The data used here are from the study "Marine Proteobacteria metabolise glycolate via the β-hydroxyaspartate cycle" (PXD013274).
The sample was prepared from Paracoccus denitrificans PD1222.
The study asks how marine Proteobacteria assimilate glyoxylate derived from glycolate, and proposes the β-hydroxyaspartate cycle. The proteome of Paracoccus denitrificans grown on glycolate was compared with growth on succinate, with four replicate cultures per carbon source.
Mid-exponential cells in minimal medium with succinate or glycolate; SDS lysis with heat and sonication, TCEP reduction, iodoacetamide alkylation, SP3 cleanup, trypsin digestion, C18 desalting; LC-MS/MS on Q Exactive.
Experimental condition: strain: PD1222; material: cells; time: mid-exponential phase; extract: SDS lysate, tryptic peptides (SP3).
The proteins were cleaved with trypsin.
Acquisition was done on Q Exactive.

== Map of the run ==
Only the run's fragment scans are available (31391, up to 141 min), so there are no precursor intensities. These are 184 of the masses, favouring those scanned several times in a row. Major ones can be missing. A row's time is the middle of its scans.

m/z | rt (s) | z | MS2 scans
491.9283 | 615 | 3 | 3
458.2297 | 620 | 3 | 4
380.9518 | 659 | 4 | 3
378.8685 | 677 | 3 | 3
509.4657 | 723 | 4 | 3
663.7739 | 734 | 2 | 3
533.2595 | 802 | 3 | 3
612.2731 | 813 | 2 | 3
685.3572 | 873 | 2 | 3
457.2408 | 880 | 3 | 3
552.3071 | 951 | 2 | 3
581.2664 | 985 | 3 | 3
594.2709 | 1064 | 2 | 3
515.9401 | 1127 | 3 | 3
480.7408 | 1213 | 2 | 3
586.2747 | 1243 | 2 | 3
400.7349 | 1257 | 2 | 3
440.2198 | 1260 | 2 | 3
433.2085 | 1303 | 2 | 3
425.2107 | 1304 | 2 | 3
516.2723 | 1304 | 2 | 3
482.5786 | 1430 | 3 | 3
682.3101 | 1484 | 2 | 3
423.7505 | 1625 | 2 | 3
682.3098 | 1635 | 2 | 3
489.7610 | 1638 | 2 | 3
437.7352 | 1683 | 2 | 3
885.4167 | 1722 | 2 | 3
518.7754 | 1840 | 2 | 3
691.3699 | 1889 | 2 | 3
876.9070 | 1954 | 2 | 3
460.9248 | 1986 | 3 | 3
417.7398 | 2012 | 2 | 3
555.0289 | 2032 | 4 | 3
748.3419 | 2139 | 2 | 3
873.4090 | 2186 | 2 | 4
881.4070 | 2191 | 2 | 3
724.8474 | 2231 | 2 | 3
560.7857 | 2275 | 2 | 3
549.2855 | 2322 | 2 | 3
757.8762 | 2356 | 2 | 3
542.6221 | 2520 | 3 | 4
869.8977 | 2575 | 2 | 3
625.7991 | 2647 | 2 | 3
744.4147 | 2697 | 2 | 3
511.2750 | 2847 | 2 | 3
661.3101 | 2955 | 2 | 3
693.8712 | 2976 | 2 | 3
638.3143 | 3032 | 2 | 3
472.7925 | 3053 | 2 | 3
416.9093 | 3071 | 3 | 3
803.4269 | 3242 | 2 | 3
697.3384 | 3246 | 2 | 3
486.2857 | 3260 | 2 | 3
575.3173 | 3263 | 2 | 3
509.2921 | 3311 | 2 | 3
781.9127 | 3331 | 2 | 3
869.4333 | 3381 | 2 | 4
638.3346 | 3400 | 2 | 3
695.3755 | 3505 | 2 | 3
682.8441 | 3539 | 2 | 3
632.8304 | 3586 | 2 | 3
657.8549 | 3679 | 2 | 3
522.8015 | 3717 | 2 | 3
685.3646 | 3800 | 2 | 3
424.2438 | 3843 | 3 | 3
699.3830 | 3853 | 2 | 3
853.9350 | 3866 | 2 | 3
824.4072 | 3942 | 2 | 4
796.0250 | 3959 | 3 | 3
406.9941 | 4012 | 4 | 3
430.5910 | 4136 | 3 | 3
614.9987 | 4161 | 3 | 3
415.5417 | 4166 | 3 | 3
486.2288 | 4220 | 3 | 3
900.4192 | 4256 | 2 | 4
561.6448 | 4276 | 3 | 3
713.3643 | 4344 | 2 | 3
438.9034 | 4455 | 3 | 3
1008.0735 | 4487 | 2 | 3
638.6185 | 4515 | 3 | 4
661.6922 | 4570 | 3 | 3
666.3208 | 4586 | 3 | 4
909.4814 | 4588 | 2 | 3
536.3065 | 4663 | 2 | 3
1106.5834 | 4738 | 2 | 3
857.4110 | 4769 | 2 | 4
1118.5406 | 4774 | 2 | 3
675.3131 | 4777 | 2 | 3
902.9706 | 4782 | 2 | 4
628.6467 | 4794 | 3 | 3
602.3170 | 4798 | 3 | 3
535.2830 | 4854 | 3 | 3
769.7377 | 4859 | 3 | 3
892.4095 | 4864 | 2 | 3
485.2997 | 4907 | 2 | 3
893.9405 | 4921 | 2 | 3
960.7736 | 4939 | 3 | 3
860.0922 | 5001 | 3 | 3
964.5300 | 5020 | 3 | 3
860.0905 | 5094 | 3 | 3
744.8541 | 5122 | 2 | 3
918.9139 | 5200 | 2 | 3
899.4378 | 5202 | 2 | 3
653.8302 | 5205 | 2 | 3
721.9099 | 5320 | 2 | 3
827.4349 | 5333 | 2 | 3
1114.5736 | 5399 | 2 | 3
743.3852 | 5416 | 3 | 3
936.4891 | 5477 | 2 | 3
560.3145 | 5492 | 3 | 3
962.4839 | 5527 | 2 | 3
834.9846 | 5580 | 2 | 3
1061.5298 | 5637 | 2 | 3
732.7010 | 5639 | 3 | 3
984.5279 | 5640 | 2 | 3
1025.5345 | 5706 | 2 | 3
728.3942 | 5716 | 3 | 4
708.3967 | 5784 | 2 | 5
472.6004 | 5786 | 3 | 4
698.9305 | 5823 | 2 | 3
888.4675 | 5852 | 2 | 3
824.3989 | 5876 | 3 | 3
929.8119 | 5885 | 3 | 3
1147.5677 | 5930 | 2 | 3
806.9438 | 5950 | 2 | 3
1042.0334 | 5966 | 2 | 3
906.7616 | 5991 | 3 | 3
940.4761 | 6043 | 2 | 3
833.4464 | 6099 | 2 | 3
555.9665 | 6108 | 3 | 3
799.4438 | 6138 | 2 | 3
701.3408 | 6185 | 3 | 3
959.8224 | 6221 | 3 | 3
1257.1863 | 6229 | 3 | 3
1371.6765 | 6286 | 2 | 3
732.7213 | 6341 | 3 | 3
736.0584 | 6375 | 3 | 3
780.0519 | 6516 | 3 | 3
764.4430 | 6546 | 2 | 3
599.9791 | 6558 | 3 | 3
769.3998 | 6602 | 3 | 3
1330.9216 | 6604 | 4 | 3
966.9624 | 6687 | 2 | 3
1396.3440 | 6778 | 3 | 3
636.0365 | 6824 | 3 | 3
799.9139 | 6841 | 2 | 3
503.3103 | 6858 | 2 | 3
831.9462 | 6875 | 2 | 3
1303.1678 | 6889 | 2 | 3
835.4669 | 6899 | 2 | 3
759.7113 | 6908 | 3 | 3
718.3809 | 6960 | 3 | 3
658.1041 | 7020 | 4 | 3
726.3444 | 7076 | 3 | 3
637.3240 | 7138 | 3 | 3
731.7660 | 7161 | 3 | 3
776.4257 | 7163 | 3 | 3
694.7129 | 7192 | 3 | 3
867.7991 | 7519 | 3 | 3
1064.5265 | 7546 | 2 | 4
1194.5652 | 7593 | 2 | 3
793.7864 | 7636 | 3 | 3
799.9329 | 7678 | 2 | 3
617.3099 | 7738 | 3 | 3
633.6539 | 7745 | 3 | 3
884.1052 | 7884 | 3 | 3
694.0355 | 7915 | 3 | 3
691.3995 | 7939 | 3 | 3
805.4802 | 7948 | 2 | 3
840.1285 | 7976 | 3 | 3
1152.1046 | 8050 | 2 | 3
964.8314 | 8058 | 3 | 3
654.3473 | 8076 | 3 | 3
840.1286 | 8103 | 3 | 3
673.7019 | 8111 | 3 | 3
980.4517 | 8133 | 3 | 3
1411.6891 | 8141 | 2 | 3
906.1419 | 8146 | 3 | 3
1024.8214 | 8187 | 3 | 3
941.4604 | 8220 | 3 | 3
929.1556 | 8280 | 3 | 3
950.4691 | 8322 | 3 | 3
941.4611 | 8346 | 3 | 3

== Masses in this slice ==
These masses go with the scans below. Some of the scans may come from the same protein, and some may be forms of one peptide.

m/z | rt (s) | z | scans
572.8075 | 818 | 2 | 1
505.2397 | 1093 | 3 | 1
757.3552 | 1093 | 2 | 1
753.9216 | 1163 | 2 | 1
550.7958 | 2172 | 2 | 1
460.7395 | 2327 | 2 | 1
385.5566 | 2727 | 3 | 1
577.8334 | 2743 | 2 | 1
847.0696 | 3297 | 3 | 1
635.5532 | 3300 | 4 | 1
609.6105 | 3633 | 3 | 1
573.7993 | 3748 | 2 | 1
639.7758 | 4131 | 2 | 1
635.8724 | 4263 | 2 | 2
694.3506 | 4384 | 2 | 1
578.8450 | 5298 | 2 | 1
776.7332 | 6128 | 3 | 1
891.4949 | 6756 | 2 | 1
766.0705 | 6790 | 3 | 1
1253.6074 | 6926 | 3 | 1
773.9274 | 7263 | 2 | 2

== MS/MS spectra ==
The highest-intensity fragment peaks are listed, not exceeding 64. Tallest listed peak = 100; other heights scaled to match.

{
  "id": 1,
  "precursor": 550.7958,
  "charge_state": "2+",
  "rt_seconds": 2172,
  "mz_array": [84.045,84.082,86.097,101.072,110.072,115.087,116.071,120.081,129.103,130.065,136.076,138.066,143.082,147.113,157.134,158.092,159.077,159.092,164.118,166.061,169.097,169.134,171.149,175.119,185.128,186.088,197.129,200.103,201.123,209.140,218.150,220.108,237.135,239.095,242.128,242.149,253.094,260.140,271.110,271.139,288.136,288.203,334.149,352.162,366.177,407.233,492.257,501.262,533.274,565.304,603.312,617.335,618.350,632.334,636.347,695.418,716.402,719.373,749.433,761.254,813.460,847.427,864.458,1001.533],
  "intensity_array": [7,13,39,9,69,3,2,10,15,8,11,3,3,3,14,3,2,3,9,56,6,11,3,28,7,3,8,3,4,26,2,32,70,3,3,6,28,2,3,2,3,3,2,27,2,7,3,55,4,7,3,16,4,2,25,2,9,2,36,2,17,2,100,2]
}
Top candidate: VHDIANYIR
ID confidence: secure
Could also be: none close
Source protein: ATPase associated with various cellular activities, AAA_5 (Pden_0548, A1AZG6)
Labelled peaks: 864.458 -> y7; 237.135 -> b2; 110.072 -> imm. H; 501.262 -> y8^2+; 86.097 -> imm. L/I; 749.433 -> y6; 175.119 -> y1; 253.094 -> int. HD; 352.162 -> b3; 209.140 -> a2; 636.347 -> y5; 157.134 -> int. IA-28; 136.076 -> imm. Y; 565.304 -> y4; 185.128 -> int. IA; 186.088 -> int. AN; 158.092 -> y1-17; 492.257 -> y8-18^2+; 288.203 -> y2; 847.427 -> y7-17; 366.177 -> int. HDI; 334.149 -> b3-18

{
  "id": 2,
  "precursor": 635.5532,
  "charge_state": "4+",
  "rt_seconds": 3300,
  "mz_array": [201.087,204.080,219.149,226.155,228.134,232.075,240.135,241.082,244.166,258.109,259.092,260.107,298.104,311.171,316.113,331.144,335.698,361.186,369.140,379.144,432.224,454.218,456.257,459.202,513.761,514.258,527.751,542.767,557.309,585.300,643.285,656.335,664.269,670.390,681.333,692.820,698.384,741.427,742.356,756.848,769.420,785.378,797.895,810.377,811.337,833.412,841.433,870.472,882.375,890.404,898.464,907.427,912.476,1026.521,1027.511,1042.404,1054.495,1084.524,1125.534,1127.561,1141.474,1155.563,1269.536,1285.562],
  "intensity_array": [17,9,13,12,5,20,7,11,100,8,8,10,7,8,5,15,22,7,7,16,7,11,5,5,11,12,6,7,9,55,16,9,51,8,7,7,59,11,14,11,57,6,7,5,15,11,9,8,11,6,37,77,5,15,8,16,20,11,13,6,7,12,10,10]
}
Top candidate: AIRDEIAEEGAVC[Carbamidomethyl]AFPEANHDPK
ID confidence: secure
Could also be: none close
Source protein: High-affinity zinc uptake system protein ZnuA (znuA, A1B9L0)
Labelled peaks: 244.166 -> y2; 907.427 -> y8; 698.384 -> b6; 769.420 -> b7; 585.300 -> b5; 664.269 -> int. PEANHD; 898.464 -> b8; 232.075 -> int. C[Carbamidomethyl]A; 1054.495 -> y9; 201.087 -> int. AE; 643.285 -> y11^2+; 379.144 -> int. C[Carbamidomethyl]AF; 331.144 -> int. AVC[Carbamidomethyl]; 1125.534 -> y10; 514.258 -> b9^2+; 1155.563 -> b11; 226.155 -> y2-18; 741.427 -> a7; 454.218 -> y8^2+; 1084.524 -> b10; 241.082 -> int. EE-18; 756.848 -> y14^2+; 1285.562 -> y11; 260.107 -> int. VC[Carbamidomethyl]; 204.080 -> int. C[Carbamidomethyl]A-28; 670.390 -> a6; 259.092 -> int. EE; 870.472 -> a8; 1027.511 -> b9; 258.109 -> int. EGA; 692.820 -> y12^2+; 542.767 -> b10^2+; 681.333 -> y6; 298.104 -> int. EEG-18; 527.751 -> y9^2+; 890.404 -> y8-17; 456.257 -> b4; 228.134 -> int. GAV; 316.113 -> int. EEG; 810.377 -> y7

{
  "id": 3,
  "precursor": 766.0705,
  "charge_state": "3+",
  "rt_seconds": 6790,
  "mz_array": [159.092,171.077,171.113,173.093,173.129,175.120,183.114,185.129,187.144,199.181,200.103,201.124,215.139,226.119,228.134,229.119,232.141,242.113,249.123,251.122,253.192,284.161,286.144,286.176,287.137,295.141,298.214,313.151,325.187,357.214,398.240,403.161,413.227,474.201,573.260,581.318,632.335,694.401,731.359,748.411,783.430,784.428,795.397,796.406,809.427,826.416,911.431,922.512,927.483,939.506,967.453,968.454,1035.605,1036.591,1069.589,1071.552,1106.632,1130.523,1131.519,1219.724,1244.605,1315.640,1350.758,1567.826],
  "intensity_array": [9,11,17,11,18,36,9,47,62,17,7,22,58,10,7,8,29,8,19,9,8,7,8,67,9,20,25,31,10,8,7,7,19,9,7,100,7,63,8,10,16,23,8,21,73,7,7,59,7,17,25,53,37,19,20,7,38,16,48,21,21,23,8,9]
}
Top candidate: AATSLSAQSEMLALLDLPATHR
ID confidence: probable
Could also be: none close
Source protein: High-affinity zinc uptake system protein ZnuA (znuA, A1B9L0)
Labelled peaks: 581.318 -> y5; 809.427 -> y7; 694.401 -> y6; 922.512 -> y8; 1106.632 -> y10; 1035.605 -> y9; 175.120 -> y1; 313.151 -> b4-18; 298.214 -> int. LAL; 1219.724 -> y11; 413.227 -> y3; 226.119 -> b3-18; 287.137 -> int. SAQ; 1350.758 -> y12
Apparently also in the isolation window: TIALYGDYTLADGR, 2+, precursor 764.88. Ions: 215.139 -> b2; 232.141 -> y2; 286.176 -> b3; 632.335 -> y6; 795.397 -> y7; 967.453 -> y9

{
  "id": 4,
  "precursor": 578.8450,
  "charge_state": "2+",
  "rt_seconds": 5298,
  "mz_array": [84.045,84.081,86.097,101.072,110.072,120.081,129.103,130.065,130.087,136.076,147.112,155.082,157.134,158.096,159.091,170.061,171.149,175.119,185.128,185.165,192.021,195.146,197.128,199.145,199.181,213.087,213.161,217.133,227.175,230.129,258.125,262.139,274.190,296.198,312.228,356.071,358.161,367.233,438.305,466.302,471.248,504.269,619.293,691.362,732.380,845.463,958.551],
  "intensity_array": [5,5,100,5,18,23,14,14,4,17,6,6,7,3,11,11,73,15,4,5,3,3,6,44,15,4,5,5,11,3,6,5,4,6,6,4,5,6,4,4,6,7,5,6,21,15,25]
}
Top candidate: VVLLIDEIDK
ID confidence: secure
Could also be: none close
Source protein: ATPase associated with various cellular activities, AAA_5 (Pden_0548, A1AZG6)
Labelled peaks: 86.097 -> imm. L/I; 171.149 -> a2; 199.145 -> b2; 958.551 -> y8; 732.380 -> y6; 199.181 -> int. LL-28; 845.463 -> y7; 129.103 -> y1-18; 227.175 -> int. LL; 504.269 -> y4; 147.112 -> y1; 471.248 -> int. LIDE; 312.228 -> b3; 619.293 -> y5; 358.161 -> int. IDE; 84.045 -> imm. E-18; 84.081 -> imm. K-17; 262.139 -> y2; 213.161 -> int. VL; 185.165 -> int. VL-28; 130.087 -> y1-17

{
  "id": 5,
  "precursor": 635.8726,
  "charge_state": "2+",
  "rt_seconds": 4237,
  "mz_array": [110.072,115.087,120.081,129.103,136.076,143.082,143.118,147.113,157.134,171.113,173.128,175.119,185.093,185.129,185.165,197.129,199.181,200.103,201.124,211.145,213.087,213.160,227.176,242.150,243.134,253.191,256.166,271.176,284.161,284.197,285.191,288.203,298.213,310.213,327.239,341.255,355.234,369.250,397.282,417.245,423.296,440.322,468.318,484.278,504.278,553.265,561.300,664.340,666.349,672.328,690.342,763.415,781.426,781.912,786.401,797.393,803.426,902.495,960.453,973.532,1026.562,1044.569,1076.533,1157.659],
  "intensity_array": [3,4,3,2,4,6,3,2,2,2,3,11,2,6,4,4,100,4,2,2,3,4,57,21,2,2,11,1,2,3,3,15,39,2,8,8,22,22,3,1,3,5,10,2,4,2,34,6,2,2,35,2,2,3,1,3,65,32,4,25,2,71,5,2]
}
Top candidate: LIAAVIEGSEIR
ID confidence: secure
Could also be: none close
Source protein: High-affinity zinc uptake system protein ZnuA (znuA, A1B9L0)
Labelled peaks: 199.181 -> a2; 1044.569 -> y10; 803.426 -> y7; 227.176 -> b2; 298.213 -> b3; 690.342 -> y6; 561.300 -> y5; 902.495 -> y8; 973.532 -> y9; 355.234 -> int. IAAV; 369.250 -> b4; 242.150 -> int. AAV; 288.203 -> y2; 175.119 -> y1; 256.166 -> int. IAA; 468.318 -> b5; 341.255 -> a4; 185.129 -> int. IA; 143.082 -> int. AA; 440.322 -> a5; 213.160 -> int. VI; 115.087 -> int. AA-28; 504.278 -> y4; 185.165 -> int. VI-28; 284.197 -> int. AVI; 143.118 -> int. AV-28; 171.113 -> int. AV; 1157.659 -> y11; 672.328 -> y6-18; 157.134 -> int. IA-28; 243.134 -> int. IE; 1026.562 -> y10-18; 271.176 -> y2-17; 786.401 -> y7-17; 417.245 -> y3

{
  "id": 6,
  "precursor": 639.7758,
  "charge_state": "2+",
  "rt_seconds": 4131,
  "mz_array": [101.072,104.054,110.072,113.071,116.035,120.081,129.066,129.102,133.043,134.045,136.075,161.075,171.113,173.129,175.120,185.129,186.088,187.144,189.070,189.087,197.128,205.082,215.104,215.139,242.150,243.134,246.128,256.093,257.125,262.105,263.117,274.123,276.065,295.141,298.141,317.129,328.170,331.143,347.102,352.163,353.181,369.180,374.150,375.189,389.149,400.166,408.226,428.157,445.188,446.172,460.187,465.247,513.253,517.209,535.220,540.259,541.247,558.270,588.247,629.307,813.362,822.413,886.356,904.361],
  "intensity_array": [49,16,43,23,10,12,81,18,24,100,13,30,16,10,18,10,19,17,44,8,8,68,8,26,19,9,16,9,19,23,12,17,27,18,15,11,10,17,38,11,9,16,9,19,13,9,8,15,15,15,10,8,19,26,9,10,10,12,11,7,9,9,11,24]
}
Top candidate: GMGQALADC[Carbamidomethyl]LGAD
ID confidence: secure
Could also be: none close
Source protein: High-affinity zinc uptake system protein ZnuA (znuA, A1B9L0)
Labelled peaks: 134.045 -> y1; 205.082 -> y2; 101.072 -> imm. Q; 189.070 -> b2; 347.102 -> int. ADC[Carbamidomethyl]; 161.075 -> a2; 517.209 -> y5-18; 904.361 -> b9; 133.043 -> imm. C(cam); 262.105 -> y3; 257.125 -> int. GQA; 375.189 -> y4; 242.150 -> int. LGA; 331.143 -> int. C[Carbamidomethyl]LG; 104.054 -> imm. M; 445.188 -> b5; 446.172 -> int. DC[Carbamidomethyl]LG; 428.157 -> b5-17; 389.149 -> int. DC[Carbamidomethyl]L; 558.270 -> b6; 317.129 -> int. MGQ; 886.356 -> b9-18; 541.247 -> b6-17; 540.259 -> b6-18; 460.187 -> int. LADC[Carbamidomethyl]; 116.035 -> y1-18; 535.220 -> y5; 374.150 -> b4; 629.307 -> b7

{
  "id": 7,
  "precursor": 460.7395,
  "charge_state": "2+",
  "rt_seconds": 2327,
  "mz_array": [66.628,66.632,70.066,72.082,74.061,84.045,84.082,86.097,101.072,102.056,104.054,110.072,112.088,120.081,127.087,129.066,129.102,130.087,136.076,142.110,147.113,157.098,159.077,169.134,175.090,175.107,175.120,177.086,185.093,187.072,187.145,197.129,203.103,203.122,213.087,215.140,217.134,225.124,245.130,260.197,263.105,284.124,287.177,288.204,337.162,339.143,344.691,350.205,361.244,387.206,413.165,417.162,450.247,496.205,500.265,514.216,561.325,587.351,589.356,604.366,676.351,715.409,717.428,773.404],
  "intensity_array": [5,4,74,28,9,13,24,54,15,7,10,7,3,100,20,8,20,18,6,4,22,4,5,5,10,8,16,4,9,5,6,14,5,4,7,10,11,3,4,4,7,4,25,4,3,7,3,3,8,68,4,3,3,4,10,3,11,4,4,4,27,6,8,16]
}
Top candidate: FPDAETLK
ID confidence: secure
Could also be: none close
Source protein: ATPase associated with various cellular activities, AAA_5 (Pden_0548, A1AZG6)
Labelled peaks: 120.081 -> imm. F; 70.066 -> imm. P; 387.206 -> y7^2+; 86.097 -> imm. L/I; 676.351 -> y6; 84.082 -> imm. K-17; 147.113 -> y1; 129.102 -> y1-18; 130.087 -> y1-17; 773.404 -> y7; 197.129 -> int. TL-18; 84.045 -> imm. E-18; 561.325 -> y5; 217.134 -> a2; 215.140 -> int. TL; 74.061 -> imm. T; 185.093 -> int. PD-28; 361.244 -> y3; 213.087 -> int. PD; 102.056 -> imm. E; 187.145 -> int. TL-28; 187.072 -> int. DA; 159.077 -> int. DA-28; 284.124 -> int. PDA; 245.130 -> b2; 260.197 -> y2; 413.165 -> int. PDAE; 514.216 -> int. PDAET; 417.162 -> int. DAET

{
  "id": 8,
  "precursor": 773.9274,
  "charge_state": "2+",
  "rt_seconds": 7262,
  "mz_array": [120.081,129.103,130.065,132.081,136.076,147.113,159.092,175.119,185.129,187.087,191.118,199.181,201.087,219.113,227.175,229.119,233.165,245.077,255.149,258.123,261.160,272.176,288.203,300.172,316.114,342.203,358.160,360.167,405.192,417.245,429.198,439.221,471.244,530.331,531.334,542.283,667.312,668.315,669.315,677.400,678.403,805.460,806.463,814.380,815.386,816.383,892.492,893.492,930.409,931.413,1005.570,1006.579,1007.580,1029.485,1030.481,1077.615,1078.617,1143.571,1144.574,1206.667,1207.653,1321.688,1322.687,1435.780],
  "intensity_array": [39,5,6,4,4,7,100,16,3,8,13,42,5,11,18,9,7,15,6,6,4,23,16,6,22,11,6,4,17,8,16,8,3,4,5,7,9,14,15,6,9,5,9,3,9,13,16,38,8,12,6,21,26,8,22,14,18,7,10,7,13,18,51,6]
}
Top candidate: ILDEALSQFLELR
ID confidence: secure
Could also be: none close
Source protein: ATPase associated with various cellular activities, AAA_5 (Pden_0548, A1AZG6)
Labelled peaks: 199.181 -> a2; 120.081 -> imm. F; 316.114 -> int. DEA; 227.175 -> b2; 892.492 -> y7; 288.203 -> y2; 175.119 -> y1; 429.198 -> int. LDEA; 342.203 -> b3; 417.245 -> y3; 542.283 -> b5; 1005.570 -> y8; 677.400 -> y5; 358.160 -> int. LDE; 805.460 -> y6; 530.331 -> y4; 471.244 -> b4
Apparently also in the isolation window: FAWIVDFPMYEK, 2+, precursor 773.37. Ions: 147.113 -> y1; 219.113 -> b2; 405.192 -> b3; 439.221 -> y3; 667.312 -> y5; 814.380 -> y6

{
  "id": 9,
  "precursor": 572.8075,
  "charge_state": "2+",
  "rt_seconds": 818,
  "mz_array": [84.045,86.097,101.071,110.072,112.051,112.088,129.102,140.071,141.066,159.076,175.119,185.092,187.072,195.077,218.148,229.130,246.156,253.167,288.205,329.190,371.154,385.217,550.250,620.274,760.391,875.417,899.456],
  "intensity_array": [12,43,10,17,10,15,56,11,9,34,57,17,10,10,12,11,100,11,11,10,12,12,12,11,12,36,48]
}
Top candidate: LRDSQLGEAR
ID confidence: probable
Could also be: none close
Source protein: ATPase associated with various cellular activities, AAA_5 (Pden_0548, A1AZG6)
Labelled peaks: 246.156 -> y2; 175.119 -> y1; 899.456 -> b8; 86.097 -> imm. L/I; 875.417 -> y8; 159.076 -> int. GE-28; 112.088 -> imm. R-17; 760.391 -> y7; 385.217 -> b3; 84.045 -> imm. E-18; 229.130 -> y2-17; 253.167 -> b2-17; 187.072 -> int. GE; 101.071 -> imm. Q

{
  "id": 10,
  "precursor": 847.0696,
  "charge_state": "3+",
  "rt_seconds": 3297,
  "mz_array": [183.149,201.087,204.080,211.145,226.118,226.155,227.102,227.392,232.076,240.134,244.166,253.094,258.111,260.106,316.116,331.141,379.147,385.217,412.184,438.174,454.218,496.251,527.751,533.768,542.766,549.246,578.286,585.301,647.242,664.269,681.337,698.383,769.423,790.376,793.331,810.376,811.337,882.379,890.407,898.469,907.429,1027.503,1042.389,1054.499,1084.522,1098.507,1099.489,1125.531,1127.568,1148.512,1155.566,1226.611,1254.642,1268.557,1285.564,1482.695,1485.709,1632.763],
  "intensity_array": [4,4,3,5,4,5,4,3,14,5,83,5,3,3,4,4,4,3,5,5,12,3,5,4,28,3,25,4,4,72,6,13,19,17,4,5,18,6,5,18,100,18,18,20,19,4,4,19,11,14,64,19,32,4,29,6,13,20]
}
Same neutral mass as scan 2, in a different charge state and at about the same time. Recurring here: scan 2's y6, y7, y8, y8^2+, y9, y9^2+, y10 and y11.
Top candidate: AIRDEIAEEGAVC[Carbamidomethyl]AFPEANHDPK
ID confidence: secure
Could also be: none close
Source protein: High-affinity zinc uptake system protein ZnuA (znuA, A1B9L0)
Labelled peaks: 907.429 -> y8; 244.166 -> y2; 664.269 -> int. PEANHD; 1155.566 -> b11; 1254.642 -> b12; 1285.564 -> y11; 542.766 -> b10^2+; 578.286 -> b11^2+; 1054.499 -> y9; 1632.763 -> b15; 769.423 -> b7; 1125.531 -> y10; 1084.522 -> b10; 898.469 -> b8; 1027.503 -> b9; 232.076 -> int. C[Carbamidomethyl]A; 1148.512 -> b21^2+; 1485.709 -> b14; 698.383 -> b6; 454.218 -> y8^2+; 1127.568 -> a11; 681.337 -> y6; 226.155 -> y2-18; 527.751 -> y9^2+; 438.174 -> int. ANHD; 890.407 -> y8-17; 253.094 -> int. HD; 412.184 -> int. PEAN; 810.376 -> y7; 379.147 -> int. C[Carbamidomethyl]AF; 585.301 -> b5; 227.102 -> int. PE; 533.768 -> b10-18^2+; 1268.557 -> y11-17; 201.087 -> int. AE; 316.116 -> int. EEG; 204.080 -> int. C[Carbamidomethyl]A-28; 496.251 -> y4; 549.246 -> int. PEANH; 258.111 -> int. EGA; 385.217 -> b7^2+; 260.106 -> int. VC[Carbamidomethyl]

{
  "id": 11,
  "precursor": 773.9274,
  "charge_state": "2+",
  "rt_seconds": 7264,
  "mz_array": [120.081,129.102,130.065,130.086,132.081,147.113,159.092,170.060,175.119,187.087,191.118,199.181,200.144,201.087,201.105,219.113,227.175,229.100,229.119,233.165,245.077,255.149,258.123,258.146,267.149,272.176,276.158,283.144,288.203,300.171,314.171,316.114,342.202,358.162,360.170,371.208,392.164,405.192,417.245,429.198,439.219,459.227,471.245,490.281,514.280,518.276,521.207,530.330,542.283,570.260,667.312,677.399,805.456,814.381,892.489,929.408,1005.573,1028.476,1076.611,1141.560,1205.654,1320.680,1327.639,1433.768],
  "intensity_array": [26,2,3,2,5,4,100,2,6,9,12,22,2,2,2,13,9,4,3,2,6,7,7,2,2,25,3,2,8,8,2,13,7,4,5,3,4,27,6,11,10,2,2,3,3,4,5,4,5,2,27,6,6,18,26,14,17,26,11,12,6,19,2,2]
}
The same precursor as scan 8 and at about the same time. Recurring here: scan 8's y1, y2, y3, y4, y5, y6, y7 and y8.
Top candidate: ILDEALSQFLELR
ID confidence: secure
Could also be: none close
Source protein: ATPase associated with various cellular activities, AAA_5 (Pden_0548, A1AZG6)
Labelled peaks: 120.081 -> imm. F; 892.489 -> y7; 199.181 -> a2; 1320.680 -> y11; 1005.573 -> y8; 316.114 -> int. DEA; 429.198 -> int. LDEA; 1076.611 -> y9; 227.175 -> b2; 288.203 -> y2; 342.202 -> b3; 677.399 -> y5; 175.119 -> y1; 805.456 -> y6; 1205.654 -> y10; 417.245 -> y3; 542.283 -> b5; 358.162 -> int. LDE; 530.330 -> y4; 1433.768 -> y12; 471.245 -> b4; 314.171 -> int. EAL
Apparently also in the isolation window: FAWIVDFPMYEK, 2+, precursor 773.37. Ions: 147.113 -> y1; 219.113 -> b2; 276.158 -> y2; 405.192 -> b3; 439.219 -> y3; 518.276 -> b4; 570.260 -> y4; 667.312 -> y5; 814.381 -> y6; 929.408 -> y7; 1028.476 -> y8; 1141.560 -> y9; 1327.639 -> y10

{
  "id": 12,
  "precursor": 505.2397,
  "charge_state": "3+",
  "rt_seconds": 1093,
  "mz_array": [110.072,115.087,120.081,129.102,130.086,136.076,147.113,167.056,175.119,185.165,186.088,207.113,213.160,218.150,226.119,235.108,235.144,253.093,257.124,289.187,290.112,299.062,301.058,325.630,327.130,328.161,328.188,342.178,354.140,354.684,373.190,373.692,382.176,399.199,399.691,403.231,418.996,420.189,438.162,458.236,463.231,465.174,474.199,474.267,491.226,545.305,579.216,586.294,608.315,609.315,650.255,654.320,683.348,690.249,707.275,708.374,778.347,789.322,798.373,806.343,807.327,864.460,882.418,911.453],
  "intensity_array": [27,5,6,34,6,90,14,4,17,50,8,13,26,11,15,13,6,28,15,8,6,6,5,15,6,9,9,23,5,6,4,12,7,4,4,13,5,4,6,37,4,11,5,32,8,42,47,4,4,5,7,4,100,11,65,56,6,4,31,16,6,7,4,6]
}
Top candidate: HDPDNAGVYAANAAK
ID confidence: secure
Could also be: none close
Source protein: High-affinity zinc uptake system protein ZnuA (znuA, A1B9L0)
Labelled peaks: 136.076 -> imm. Y; 707.275 -> b7; 708.374 -> y7; 579.216 -> b5; 545.305 -> y6; 129.102 -> y1-18; 474.267 -> y5; 253.093 -> b2; 110.072 -> imm. H; 342.178 -> int. NAGV; 806.343 -> b8; 325.630 -> b6^2+; 257.124 -> int. AAN; 147.113 -> y1; 403.231 -> y4; 235.108 -> int. YA; 207.113 -> int. YA-28; 690.249 -> b7-17; 218.150 -> y2; 465.174 -> b4; 328.161 -> int. AANA; 186.088 -> int. NA; 289.187 -> y3; 650.255 -> b6; 864.460 -> y9; 354.684 -> y7^2+; 290.112 -> b5^2+; 778.347 -> a8; 130.086 -> y1-17; 327.130 -> int. PDN; 354.140 -> b7^2+; 789.322 -> b8-17; 420.189 -> int. YAAN
Apparently also in the isolation window: VLDPQPGER, 2+, precursor 505.77. Ions: 175.119 -> y1; 213.160 -> b2; 328.188 -> b3; 458.236 -> y4; 586.294 -> y5; 683.348 -> y6; 798.373 -> y7; 911.453 -> y8

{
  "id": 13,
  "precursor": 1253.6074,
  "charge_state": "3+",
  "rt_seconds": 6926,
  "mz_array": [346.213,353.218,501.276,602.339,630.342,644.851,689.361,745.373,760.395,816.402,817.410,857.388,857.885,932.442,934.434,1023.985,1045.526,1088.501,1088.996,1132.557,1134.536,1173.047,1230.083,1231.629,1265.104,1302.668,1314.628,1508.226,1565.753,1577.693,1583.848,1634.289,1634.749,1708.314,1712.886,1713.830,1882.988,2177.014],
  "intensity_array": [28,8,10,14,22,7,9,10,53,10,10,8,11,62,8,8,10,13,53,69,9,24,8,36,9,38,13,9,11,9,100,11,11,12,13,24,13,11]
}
Top candidate: FVVFHDAYGYFTEHYGLEPAIAVSLGDASTPSAAR
ID confidence: probable
Could also be: none close
Source protein: High-affinity zinc uptake system protein ZnuA (znuA, A1B9L0)
Labelled peaks: 1583.848 -> y17; 1132.557 -> y12; 932.442 -> y10; 760.395 -> y8; 1302.668 -> y14; 1231.629 -> y13; 346.213 -> b3; 630.342 -> b5; 1882.988 -> y20; 1712.886 -> y18; 1088.501 -> b18^2+; 857.885 -> b14^2+ isotope; 817.410 -> b7 isotope; 501.276 -> y5; 1045.526 -> y11; 816.402 -> b7; 745.373 -> b6; 689.361 -> y7; 353.218 -> int. PAIA; 857.388 -> b14^2+; 1023.985 -> b17^2+

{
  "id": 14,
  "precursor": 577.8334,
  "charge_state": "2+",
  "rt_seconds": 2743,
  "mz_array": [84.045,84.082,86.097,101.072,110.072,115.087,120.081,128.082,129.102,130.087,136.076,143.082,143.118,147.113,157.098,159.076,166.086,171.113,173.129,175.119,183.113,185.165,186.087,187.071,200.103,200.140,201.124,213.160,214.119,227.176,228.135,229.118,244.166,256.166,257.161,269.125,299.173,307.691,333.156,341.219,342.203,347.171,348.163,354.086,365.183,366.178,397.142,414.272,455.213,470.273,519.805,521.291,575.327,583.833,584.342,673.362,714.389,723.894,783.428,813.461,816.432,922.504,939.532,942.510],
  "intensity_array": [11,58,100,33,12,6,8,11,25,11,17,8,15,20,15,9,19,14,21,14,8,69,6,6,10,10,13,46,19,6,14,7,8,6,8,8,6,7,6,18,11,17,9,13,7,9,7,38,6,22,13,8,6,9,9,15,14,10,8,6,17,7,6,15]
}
Top candidate: IVEVHYPGLK
ID confidence: secure
Could also be: none close
Source protein: ATPase associated with various cellular activities, AAA_5 (Pden_0548, A1AZG6)
Labelled peaks: 86.097 -> imm. L/I; 185.165 -> a2; 84.082 -> imm. K-17; 213.160 -> b2; 414.272 -> y4; 129.102 -> y1-18; 147.113 -> y1; 136.076 -> imm. Y; 942.510 -> y8; 714.389 -> y6; 110.072 -> imm. H; 342.203 -> b3; 84.045 -> imm. E-18; 130.087 -> y1-17; 366.178 -> int. EVH; 521.291 -> y9^2+; 813.461 -> y7

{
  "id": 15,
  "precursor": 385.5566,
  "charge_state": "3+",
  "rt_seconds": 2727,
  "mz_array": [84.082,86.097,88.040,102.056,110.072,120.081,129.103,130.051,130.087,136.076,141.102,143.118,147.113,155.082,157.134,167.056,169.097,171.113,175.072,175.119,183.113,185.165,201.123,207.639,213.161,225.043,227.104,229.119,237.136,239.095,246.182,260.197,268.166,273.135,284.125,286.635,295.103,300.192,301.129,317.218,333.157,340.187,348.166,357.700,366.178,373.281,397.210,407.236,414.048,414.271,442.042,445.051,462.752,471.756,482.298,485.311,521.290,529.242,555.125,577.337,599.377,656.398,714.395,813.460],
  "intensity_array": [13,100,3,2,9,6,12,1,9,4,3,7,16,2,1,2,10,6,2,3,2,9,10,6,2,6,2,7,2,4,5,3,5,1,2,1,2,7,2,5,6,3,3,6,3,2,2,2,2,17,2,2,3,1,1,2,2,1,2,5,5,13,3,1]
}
Same neutral mass as scan 14, at another charge and at about the same time. Recurring here: that scan's b2, y1, y4, y6, y7 and y9^2+.
Top candidate: IVEVHYPGLK
ID confidence: secure
Could also be: none close
Source protein: ATPase associated with various cellular activities, AAA_5 (Pden_0548, A1AZG6)
Labelled peaks: 86.097 -> imm. L/I; 414.271 -> y4; 147.113 -> y1; 84.082 -> imm. K-17; 129.103 -> y1-18; 201.123 -> int. VE-28; 110.072 -> imm. H; 130.087 -> y1-17; 185.165 -> a2; 143.118 -> int. GL-28; 229.119 -> int. VE; 300.192 -> y3-17; 357.700 -> y6^2+; 207.639 -> y4^2+; 171.113 -> int. GL; 268.166 -> int. PGL; 317.218 -> y3; 577.337 -> y5; 136.076 -> imm. Y; 462.752 -> y8-18^2+; 260.197 -> y2; 348.166 -> int. EVH-18; 366.178 -> int. EVH; 714.395 -> y6; 155.082 -> int. PG; 407.236 -> y7^2+; 521.290 -> y9^2+; 301.129 -> int. HY; 213.161 -> b2; 237.136 -> int. VH; 102.056 -> imm. E; 813.460 -> y7; 529.242 -> int. EVHY; 471.756 -> y8^2+; 273.135 -> int. HY-28

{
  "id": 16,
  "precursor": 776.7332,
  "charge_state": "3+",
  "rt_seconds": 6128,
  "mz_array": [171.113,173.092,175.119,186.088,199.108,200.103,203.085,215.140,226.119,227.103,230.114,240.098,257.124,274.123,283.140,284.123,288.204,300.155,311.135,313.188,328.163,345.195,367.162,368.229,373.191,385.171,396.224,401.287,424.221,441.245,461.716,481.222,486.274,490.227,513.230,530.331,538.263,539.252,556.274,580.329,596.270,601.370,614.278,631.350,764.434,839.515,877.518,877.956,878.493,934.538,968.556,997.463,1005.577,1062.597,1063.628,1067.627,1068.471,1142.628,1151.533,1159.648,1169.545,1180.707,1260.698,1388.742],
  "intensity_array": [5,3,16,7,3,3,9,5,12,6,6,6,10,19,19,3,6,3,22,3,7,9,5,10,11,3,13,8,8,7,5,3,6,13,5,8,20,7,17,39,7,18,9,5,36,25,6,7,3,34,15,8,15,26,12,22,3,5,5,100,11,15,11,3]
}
Top candidate: QGAALDPEGTGATPGAGLYAELLR
ID confidence: secure
Could also be: none close
Source protein: High-affinity zinc uptake system protein ZnuA (znuA, A1B9L0)
Labelled peaks: 1159.648 -> y11; 580.329 -> y11^2+; 764.434 -> y6; 934.538 -> y8; 1062.597 -> y10; 311.135 -> b4-17; 538.263 -> b6-18; 283.140 -> int. PGAG; 601.370 -> y5; 556.274 -> b6; 175.119 -> y1; 1005.577 -> y9; 396.224 -> int. PGAGL; 226.119 -> int. PGA; 1169.545 -> b13; 1260.698 -> y12; 257.124 -> b3; 424.221 -> b5-17; 530.331 -> y4; 997.463 -> b11; 401.287 -> y3; 186.088 -> b2; 877.956 -> y18-18^2+; 539.252 -> b6-17; 441.245 -> b5; 328.163 -> b4; 230.114 -> int. TGA; 288.204 -> y2; 227.103 -> int. PE; 240.098 -> b3-17; 877.518 -> y7; 513.230 -> int. PEGTGA; 1151.533 -> b13-18; 1142.628 -> y11-17; 171.113 -> int. GL; 300.155 -> int. ALD; 173.092 -> int. AT; 199.108 -> int. TP; 385.171 -> int. PEGT; 313.188 -> int. GAAL; 200.103 -> int. GAA; 284.123 -> int. PEG

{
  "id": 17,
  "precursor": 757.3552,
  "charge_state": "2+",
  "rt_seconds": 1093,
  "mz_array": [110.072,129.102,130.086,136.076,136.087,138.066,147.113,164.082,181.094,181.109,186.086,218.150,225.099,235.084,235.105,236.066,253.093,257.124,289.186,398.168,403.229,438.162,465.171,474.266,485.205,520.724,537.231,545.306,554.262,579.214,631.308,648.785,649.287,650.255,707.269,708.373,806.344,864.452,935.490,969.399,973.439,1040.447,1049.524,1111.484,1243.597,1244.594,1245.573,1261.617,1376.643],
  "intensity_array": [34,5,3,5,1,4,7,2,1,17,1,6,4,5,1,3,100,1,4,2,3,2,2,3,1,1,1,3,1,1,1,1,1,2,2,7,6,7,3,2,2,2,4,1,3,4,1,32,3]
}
The same neutral mass as scan 12, in a different charge state and at about the same time. The peaks in common include that scan's y1, y2, y3, y4, y5, y6, y7 and y9.
Top candidate: HDPDNAGVYAANAAK
ID confidence: secure
Could also be: none close
Source protein: High-affinity zinc uptake system protein ZnuA (znuA, A1B9L0)
Labelled peaks: 253.093 -> b2; 110.072 -> imm. H; 1261.617 -> y13; 708.373 -> y7; 864.452 -> y9; 147.113 -> y1; 218.150 -> y2; 806.344 -> b8; 136.076 -> imm. Y; 235.084 -> b2-18; 129.102 -> y1-18; 289.186 -> y3; 225.099 -> a2; 1244.594 -> y13-17; 1049.524 -> y11; 935.490 -> y10; 545.306 -> y6; 403.229 -> y4; 130.086 -> y1-17; 1376.643 -> y14; 1243.597 -> y13-18; 474.266 -> y5; 1040.447 -> b10; 398.168 -> int. PDNA; 969.399 -> b9; 650.255 -> b6; 465.171 -> b4; 707.269 -> b7; 520.724 -> b10^2+; 649.287 -> b13^2+ isotope; 485.205 -> b9^2+; 631.308 -> y13^2+; 1111.484 -> b11; 648.785 -> b13^2+; 186.086 -> int. NA; 579.214 -> b5; 257.124 -> int. AAN

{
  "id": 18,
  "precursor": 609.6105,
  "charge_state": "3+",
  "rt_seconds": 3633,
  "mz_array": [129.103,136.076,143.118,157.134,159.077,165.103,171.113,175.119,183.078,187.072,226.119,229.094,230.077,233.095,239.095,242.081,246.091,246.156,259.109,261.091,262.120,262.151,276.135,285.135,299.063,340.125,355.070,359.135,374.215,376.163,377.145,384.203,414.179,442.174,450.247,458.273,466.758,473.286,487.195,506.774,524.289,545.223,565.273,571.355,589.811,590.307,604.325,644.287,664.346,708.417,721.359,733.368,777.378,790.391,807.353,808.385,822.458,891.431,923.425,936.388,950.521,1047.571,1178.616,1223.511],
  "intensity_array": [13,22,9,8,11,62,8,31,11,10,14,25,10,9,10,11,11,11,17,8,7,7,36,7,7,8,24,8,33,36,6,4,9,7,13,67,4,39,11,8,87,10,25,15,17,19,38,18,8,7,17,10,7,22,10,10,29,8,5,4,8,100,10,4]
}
Top candidate: MEFHVYETGEMVQAR
ID confidence: secure
Could also be: none close
Source protein: ATPase associated with various cellular activities, AAA_5 (Pden_0548, A1AZG6)
Labelled peaks: 473.286 -> y4; 604.325 -> y5; 374.215 -> y3; 175.119 -> y1; 136.076 -> imm. Y; 790.391 -> y7; 644.287 -> b5; 246.156 -> y2; 545.223 -> b4; 733.368 -> y6; 807.353 -> b6; 233.095 -> a2; 414.179 -> int. EFH; 891.431 -> y8; 261.091 -> b2; 384.203 -> int. FHV; 1223.511 -> b10; 936.388 -> b7
Apparently also in the isolation window: FQNNFMPQGGHLPVSR, 3+, precursor 610.30. Ions: 262.151 -> y2; 276.135 -> b2; 458.273 -> y4; 571.355 -> y5; 708.417 -> y6; 822.458 -> y8; 950.521 -> y9; 1047.571 -> y10; 1178.616 -> y11

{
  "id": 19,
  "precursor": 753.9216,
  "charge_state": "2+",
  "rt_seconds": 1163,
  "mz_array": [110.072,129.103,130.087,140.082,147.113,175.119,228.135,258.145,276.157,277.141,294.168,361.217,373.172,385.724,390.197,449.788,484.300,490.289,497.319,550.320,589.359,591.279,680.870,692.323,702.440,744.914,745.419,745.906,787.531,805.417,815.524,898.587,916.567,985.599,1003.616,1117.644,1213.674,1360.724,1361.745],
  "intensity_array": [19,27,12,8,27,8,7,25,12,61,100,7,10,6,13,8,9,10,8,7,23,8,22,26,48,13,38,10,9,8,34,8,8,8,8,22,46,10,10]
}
Top candidate: HRPVVIITSNNEK
ID confidence: secure
Could also be: none close
Source protein: ATPase associated with various cellular activities, AAA_5 (Pden_0548, A1AZG6)
Labelled peaks: 294.168 -> b2; 277.141 -> b2-17; 702.440 -> b6; 1213.674 -> y11; 745.419 -> p-17^2+; 815.524 -> b7; 129.103 -> y1-18; 147.113 -> y1; 692.323 -> y6; 258.145 -> y2-18; 589.359 -> b5; 1117.644 -> b10; 680.870 -> b12^2+; 110.072 -> imm. H; 744.914 -> p-18^2+; 390.197 -> y3; 130.087 -> y1-17; 276.157 -> y2; 490.289 -> b4; 1360.724 -> b12; 373.172 -> y3-17; 787.531 -> a7; 591.279 -> y5; 805.417 -> y7; 916.567 -> b8; 985.599 -> b9-18; 1003.616 -> b9; 449.788 -> b8-18^2+; 550.320 -> b10-18^2+

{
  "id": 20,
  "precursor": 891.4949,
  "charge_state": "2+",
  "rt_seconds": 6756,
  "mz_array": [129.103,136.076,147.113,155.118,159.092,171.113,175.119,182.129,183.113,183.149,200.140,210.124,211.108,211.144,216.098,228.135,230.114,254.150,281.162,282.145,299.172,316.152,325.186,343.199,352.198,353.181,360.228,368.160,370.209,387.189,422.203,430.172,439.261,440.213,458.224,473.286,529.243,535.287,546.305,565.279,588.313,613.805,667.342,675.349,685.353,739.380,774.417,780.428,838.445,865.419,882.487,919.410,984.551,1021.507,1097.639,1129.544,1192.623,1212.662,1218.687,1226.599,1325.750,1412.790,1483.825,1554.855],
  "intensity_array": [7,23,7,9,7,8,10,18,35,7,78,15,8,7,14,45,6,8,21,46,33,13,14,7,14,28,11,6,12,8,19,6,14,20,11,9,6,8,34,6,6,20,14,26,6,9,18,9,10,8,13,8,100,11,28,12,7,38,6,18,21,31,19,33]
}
Top candidate: QVAASLDLPIVEWNVK
ID confidence: secure
Could also be: none close
Source protein: ATPase associated with various cellular activities, AAA_5 (Pden_0548, A1AZG6)
Labelled peaks: 984.551 -> y8; 200.140 -> a2; 282.145 -> b3-17; 228.135 -> b2; 1212.662 -> y10; 546.305 -> y4; 1554.855 -> y14; 299.172 -> b3; 1412.790 -> y12; 1097.639 -> y9; 353.181 -> b4-17; 675.349 -> y5; 281.162 -> b3-18; 1325.750 -> y11; 440.213 -> b5-17; 1483.825 -> y13; 774.417 -> y6; 210.124 -> b2-18; 352.198 -> b4-18; 667.342 -> b7-18; 882.487 -> p-18^2+; 316.152 -> int. SLD; 370.209 -> b4; 360.228 -> y3; 780.428 -> b8-18; 739.380 -> int. PIVEWN; 211.108 -> b2-17; 171.113 -> int. VA; 387.189 -> int. ASLD; 129.103 -> y1-18; 159.092 -> imm. W; 343.199 -> y3-17; 183.149 -> int. LP-28; 211.144 -> int. LP; 147.113 -> y1; 430.172 -> int. EWN; 685.353 -> b7; 230.114 -> int. AAS; 529.243 -> int. VEWN

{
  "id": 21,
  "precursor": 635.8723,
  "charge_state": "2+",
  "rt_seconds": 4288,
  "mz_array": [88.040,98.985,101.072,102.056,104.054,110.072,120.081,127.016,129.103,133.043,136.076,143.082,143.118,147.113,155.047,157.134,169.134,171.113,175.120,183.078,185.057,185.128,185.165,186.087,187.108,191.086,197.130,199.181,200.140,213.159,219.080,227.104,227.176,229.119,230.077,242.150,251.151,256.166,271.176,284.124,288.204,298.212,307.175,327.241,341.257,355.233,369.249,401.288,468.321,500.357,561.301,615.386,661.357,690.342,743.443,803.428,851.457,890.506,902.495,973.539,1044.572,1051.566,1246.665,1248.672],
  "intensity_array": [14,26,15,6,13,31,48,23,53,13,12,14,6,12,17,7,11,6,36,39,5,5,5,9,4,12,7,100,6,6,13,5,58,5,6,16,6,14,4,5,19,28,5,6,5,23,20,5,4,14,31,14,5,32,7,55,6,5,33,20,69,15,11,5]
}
The same precursor as scan 5. Shared peaks include scan 5's y1, y2, y5, y6, y7, y8, y9 and y10.
Top candidate: LIAAVIEGSEIR
ID confidence: secure
Could also be: none close
Source protein: High-affinity zinc uptake system protein ZnuA (znuA, A1B9L0)
Labelled peaks: 199.181 -> a2; 1044.572 -> y10; 227.176 -> b2; 803.428 -> y7; 175.120 -> y1; 902.495 -> y8; 690.342 -> y6; 561.301 -> y5; 298.212 -> b3; 355.233 -> int. IAAV; 973.539 -> y9; 369.249 -> b4; 288.204 -> y2; 242.150 -> int. AAV; 256.166 -> int. IAA; 143.082 -> int. AA; 157.134 -> int. IA-28; 213.159 -> int. VI; 143.118 -> int. AV-28; 171.113 -> int. AV; 102.056 -> imm. E; 185.165 -> int. VI-28; 341.257 -> a4; 185.128 -> int. IA; 468.321 -> b5; 271.176 -> y2-17
Apparently also in the isolation window: DNQTAKPVC[Carbamidomethyl]FQDVILR, 3+, precursor 635.33. Ions: 230.077 -> b2; 401.288 -> y3; 500.357 -> y4; 615.386 -> y5; 743.443 -> y6; 890.506 -> y7; 1246.665 -> y10

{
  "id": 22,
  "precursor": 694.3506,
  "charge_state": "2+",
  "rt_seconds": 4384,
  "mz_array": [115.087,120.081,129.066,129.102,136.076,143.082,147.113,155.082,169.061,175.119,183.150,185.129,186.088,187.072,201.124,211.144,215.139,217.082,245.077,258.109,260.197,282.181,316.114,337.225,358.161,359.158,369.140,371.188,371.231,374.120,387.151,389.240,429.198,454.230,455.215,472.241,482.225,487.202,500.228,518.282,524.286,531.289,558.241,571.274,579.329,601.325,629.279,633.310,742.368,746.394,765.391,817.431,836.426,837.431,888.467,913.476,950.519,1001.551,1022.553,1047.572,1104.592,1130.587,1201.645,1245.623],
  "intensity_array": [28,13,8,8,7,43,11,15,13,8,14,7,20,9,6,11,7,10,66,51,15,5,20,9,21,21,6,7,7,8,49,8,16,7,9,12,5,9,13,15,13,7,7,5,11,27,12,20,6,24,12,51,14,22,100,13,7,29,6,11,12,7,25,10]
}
Top candidate: AADEIAALDEELK
ID confidence: secure
Could also be: none close
Source protein: High-affinity zinc uptake system protein ZnuA (znuA, A1B9L0)
Labelled peaks: 888.467 -> y8; 245.077 -> int. DE; 258.109 -> b3; 817.431 -> y7; 387.151 -> b4; 143.082 -> b2; 1001.551 -> y9; 115.087 -> a2; 746.394 -> y6; 359.158 -> a4; 358.161 -> int. DEI; 316.114 -> int. ADE; 633.310 -> y5; 429.198 -> int. ADEI; 518.282 -> y4; 260.197 -> y2; 147.113 -> y1; 217.082 -> int. DE-28; 1245.623 -> y11; 187.072 -> int. AD; 487.202 -> int. LDEE; 389.240 -> y3; 374.120 -> int. DEE; 129.102 -> y1-18; 1130.587 -> y10; 185.129 -> int. IA; 371.231 -> y3-18; 369.140 -> b4-18; 482.225 -> b5-18; 571.274 -> b6

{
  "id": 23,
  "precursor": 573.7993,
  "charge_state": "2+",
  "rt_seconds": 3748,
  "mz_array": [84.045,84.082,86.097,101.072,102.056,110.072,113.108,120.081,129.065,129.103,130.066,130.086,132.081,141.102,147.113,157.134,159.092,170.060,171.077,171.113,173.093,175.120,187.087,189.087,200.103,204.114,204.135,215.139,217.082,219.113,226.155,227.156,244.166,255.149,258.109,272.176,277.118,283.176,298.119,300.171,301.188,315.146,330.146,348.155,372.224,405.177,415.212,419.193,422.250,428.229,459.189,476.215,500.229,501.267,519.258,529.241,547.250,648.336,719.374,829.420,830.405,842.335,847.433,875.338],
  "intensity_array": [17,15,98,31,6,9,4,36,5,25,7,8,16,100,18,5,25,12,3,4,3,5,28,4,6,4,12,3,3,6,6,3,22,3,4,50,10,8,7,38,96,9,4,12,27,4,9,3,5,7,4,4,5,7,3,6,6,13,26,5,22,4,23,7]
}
Top candidate: LWQAFEAPGK
ID confidence: secure
Could also be: none close
Source protein: ATPase associated with various cellular activities, AAA_5 (Pden_0548, A1AZG6)
Labelled peaks: 86.097 -> imm. L/I; 301.188 -> y3; 272.176 -> a2; 300.171 -> b2; 120.081 -> imm. F; 101.072 -> imm. Q; 372.224 -> y4; 719.374 -> y7; 159.092 -> imm. W; 129.103 -> y1-18; 847.433 -> y8; 830.405 -> y8-17; 147.113 -> y1; 84.045 -> imm. E-18; 84.082 -> imm. K-17; 648.336 -> y6; 204.135 -> y2; 348.155 -> int. AFE; 277.118 -> int. FE; 415.212 -> y8-18^2+; 315.146 -> int. WQ; 283.176 -> y3-18; 130.086 -> y1-17; 501.267 -> y5; 428.229 -> b3; 200.103 -> int. QA; 219.113 -> int. AF; 102.056 -> imm. E; 829.420 -> y8-18; 476.215 -> int. QAFE; 330.146 -> int. AFE-18; 419.193 -> int. AFEA

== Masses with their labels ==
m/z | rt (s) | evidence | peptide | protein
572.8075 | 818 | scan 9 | LRDSQLGEAR | ATPase associated with various cellular activities, AAA_5 (A1AZG6)
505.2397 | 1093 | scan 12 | HDPDNAGVYAANAAK | znuA
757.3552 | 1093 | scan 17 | HDPDNAGVYAANAAK | znuA
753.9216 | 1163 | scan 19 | HRPVVIITSNNEK | ATPase associated with various cellular activities, AAA_5 (A1AZG6)
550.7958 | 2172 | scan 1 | VHDIANYIR | ATPase associated with various cellular activities, AAA_5 (A1AZG6)
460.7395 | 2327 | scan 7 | FPDAETLK | ATPase associated with various cellular activities, AAA_5 (A1AZG6)
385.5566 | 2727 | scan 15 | IVEVHYPGLK | ATPase associated with various cellular activities, AAA_5 (A1AZG6)
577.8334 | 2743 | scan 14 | IVEVHYPGLK | ATPase associated with various cellular activities, AAA_5 (A1AZG6)
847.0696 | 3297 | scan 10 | AIRDEIAEEGAVC[Carbamidomethyl]AFPEANHDPK | znuA
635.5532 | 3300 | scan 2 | AIRDEIAEEGAVC[Carbamidomethyl]AFPEANHDPK | znuA
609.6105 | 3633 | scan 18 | MEFHVYETGEMVQAR | ATPase associated with various cellular activities, AAA_5 (A1AZG6)
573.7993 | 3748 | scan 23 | LWQAFEAPGK | ATPase associated with various cellular activities, AAA_5 (A1AZG6)
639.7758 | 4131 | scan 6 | GMGQALADC[Carbamidomethyl]LGAD | znuA
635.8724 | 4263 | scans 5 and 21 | LIAAVIEGSEIR | znuA
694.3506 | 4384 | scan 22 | AADEIAALDEELK | znuA
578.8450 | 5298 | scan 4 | VVLLIDEIDK | ATPase associated with various cellular activities, AAA_5 (A1AZG6)
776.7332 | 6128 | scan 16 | QGAALDPEGTGATPGAGLYAELLR | znuA
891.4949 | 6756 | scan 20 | QVAASLDLPIVEWNVK | ATPase associated with various cellular activities, AAA_5 (A1AZG6)
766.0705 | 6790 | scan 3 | AATSLSAQSEMLALLDLPATHR | znuA
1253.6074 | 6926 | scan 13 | FVVFHDAYGYFTEHYGLEPAIAVSLGDASTPSAAR | znuA
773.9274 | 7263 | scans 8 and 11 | ILDEALSQFLELR | ATPase associated with various cellular activities, AAA_5 (A1AZG6)

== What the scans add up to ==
- Scans 1, 4, 7, 8, 9, 11, 14, 15, 18, 19, 20 and 23: 10 peptides of ATPase associated with various cellular activities, AAA_5 (Pden_0548, A1AZG6). These scans cover residues 45-60, 78-96, 100-119, 135-162, 179-186, 188-197 and 200-212 of its 279 residues.
- Scans 2, 3, 5, 6, 10, 12, 13, 16, 17, 21 and 22: 8 peptides of High-affinity zinc uptake system protein ZnuA (znuA, A1B9L0). These scans cover residues 91-112, 180-207, 218-252 and 255-326 of its 326 residues.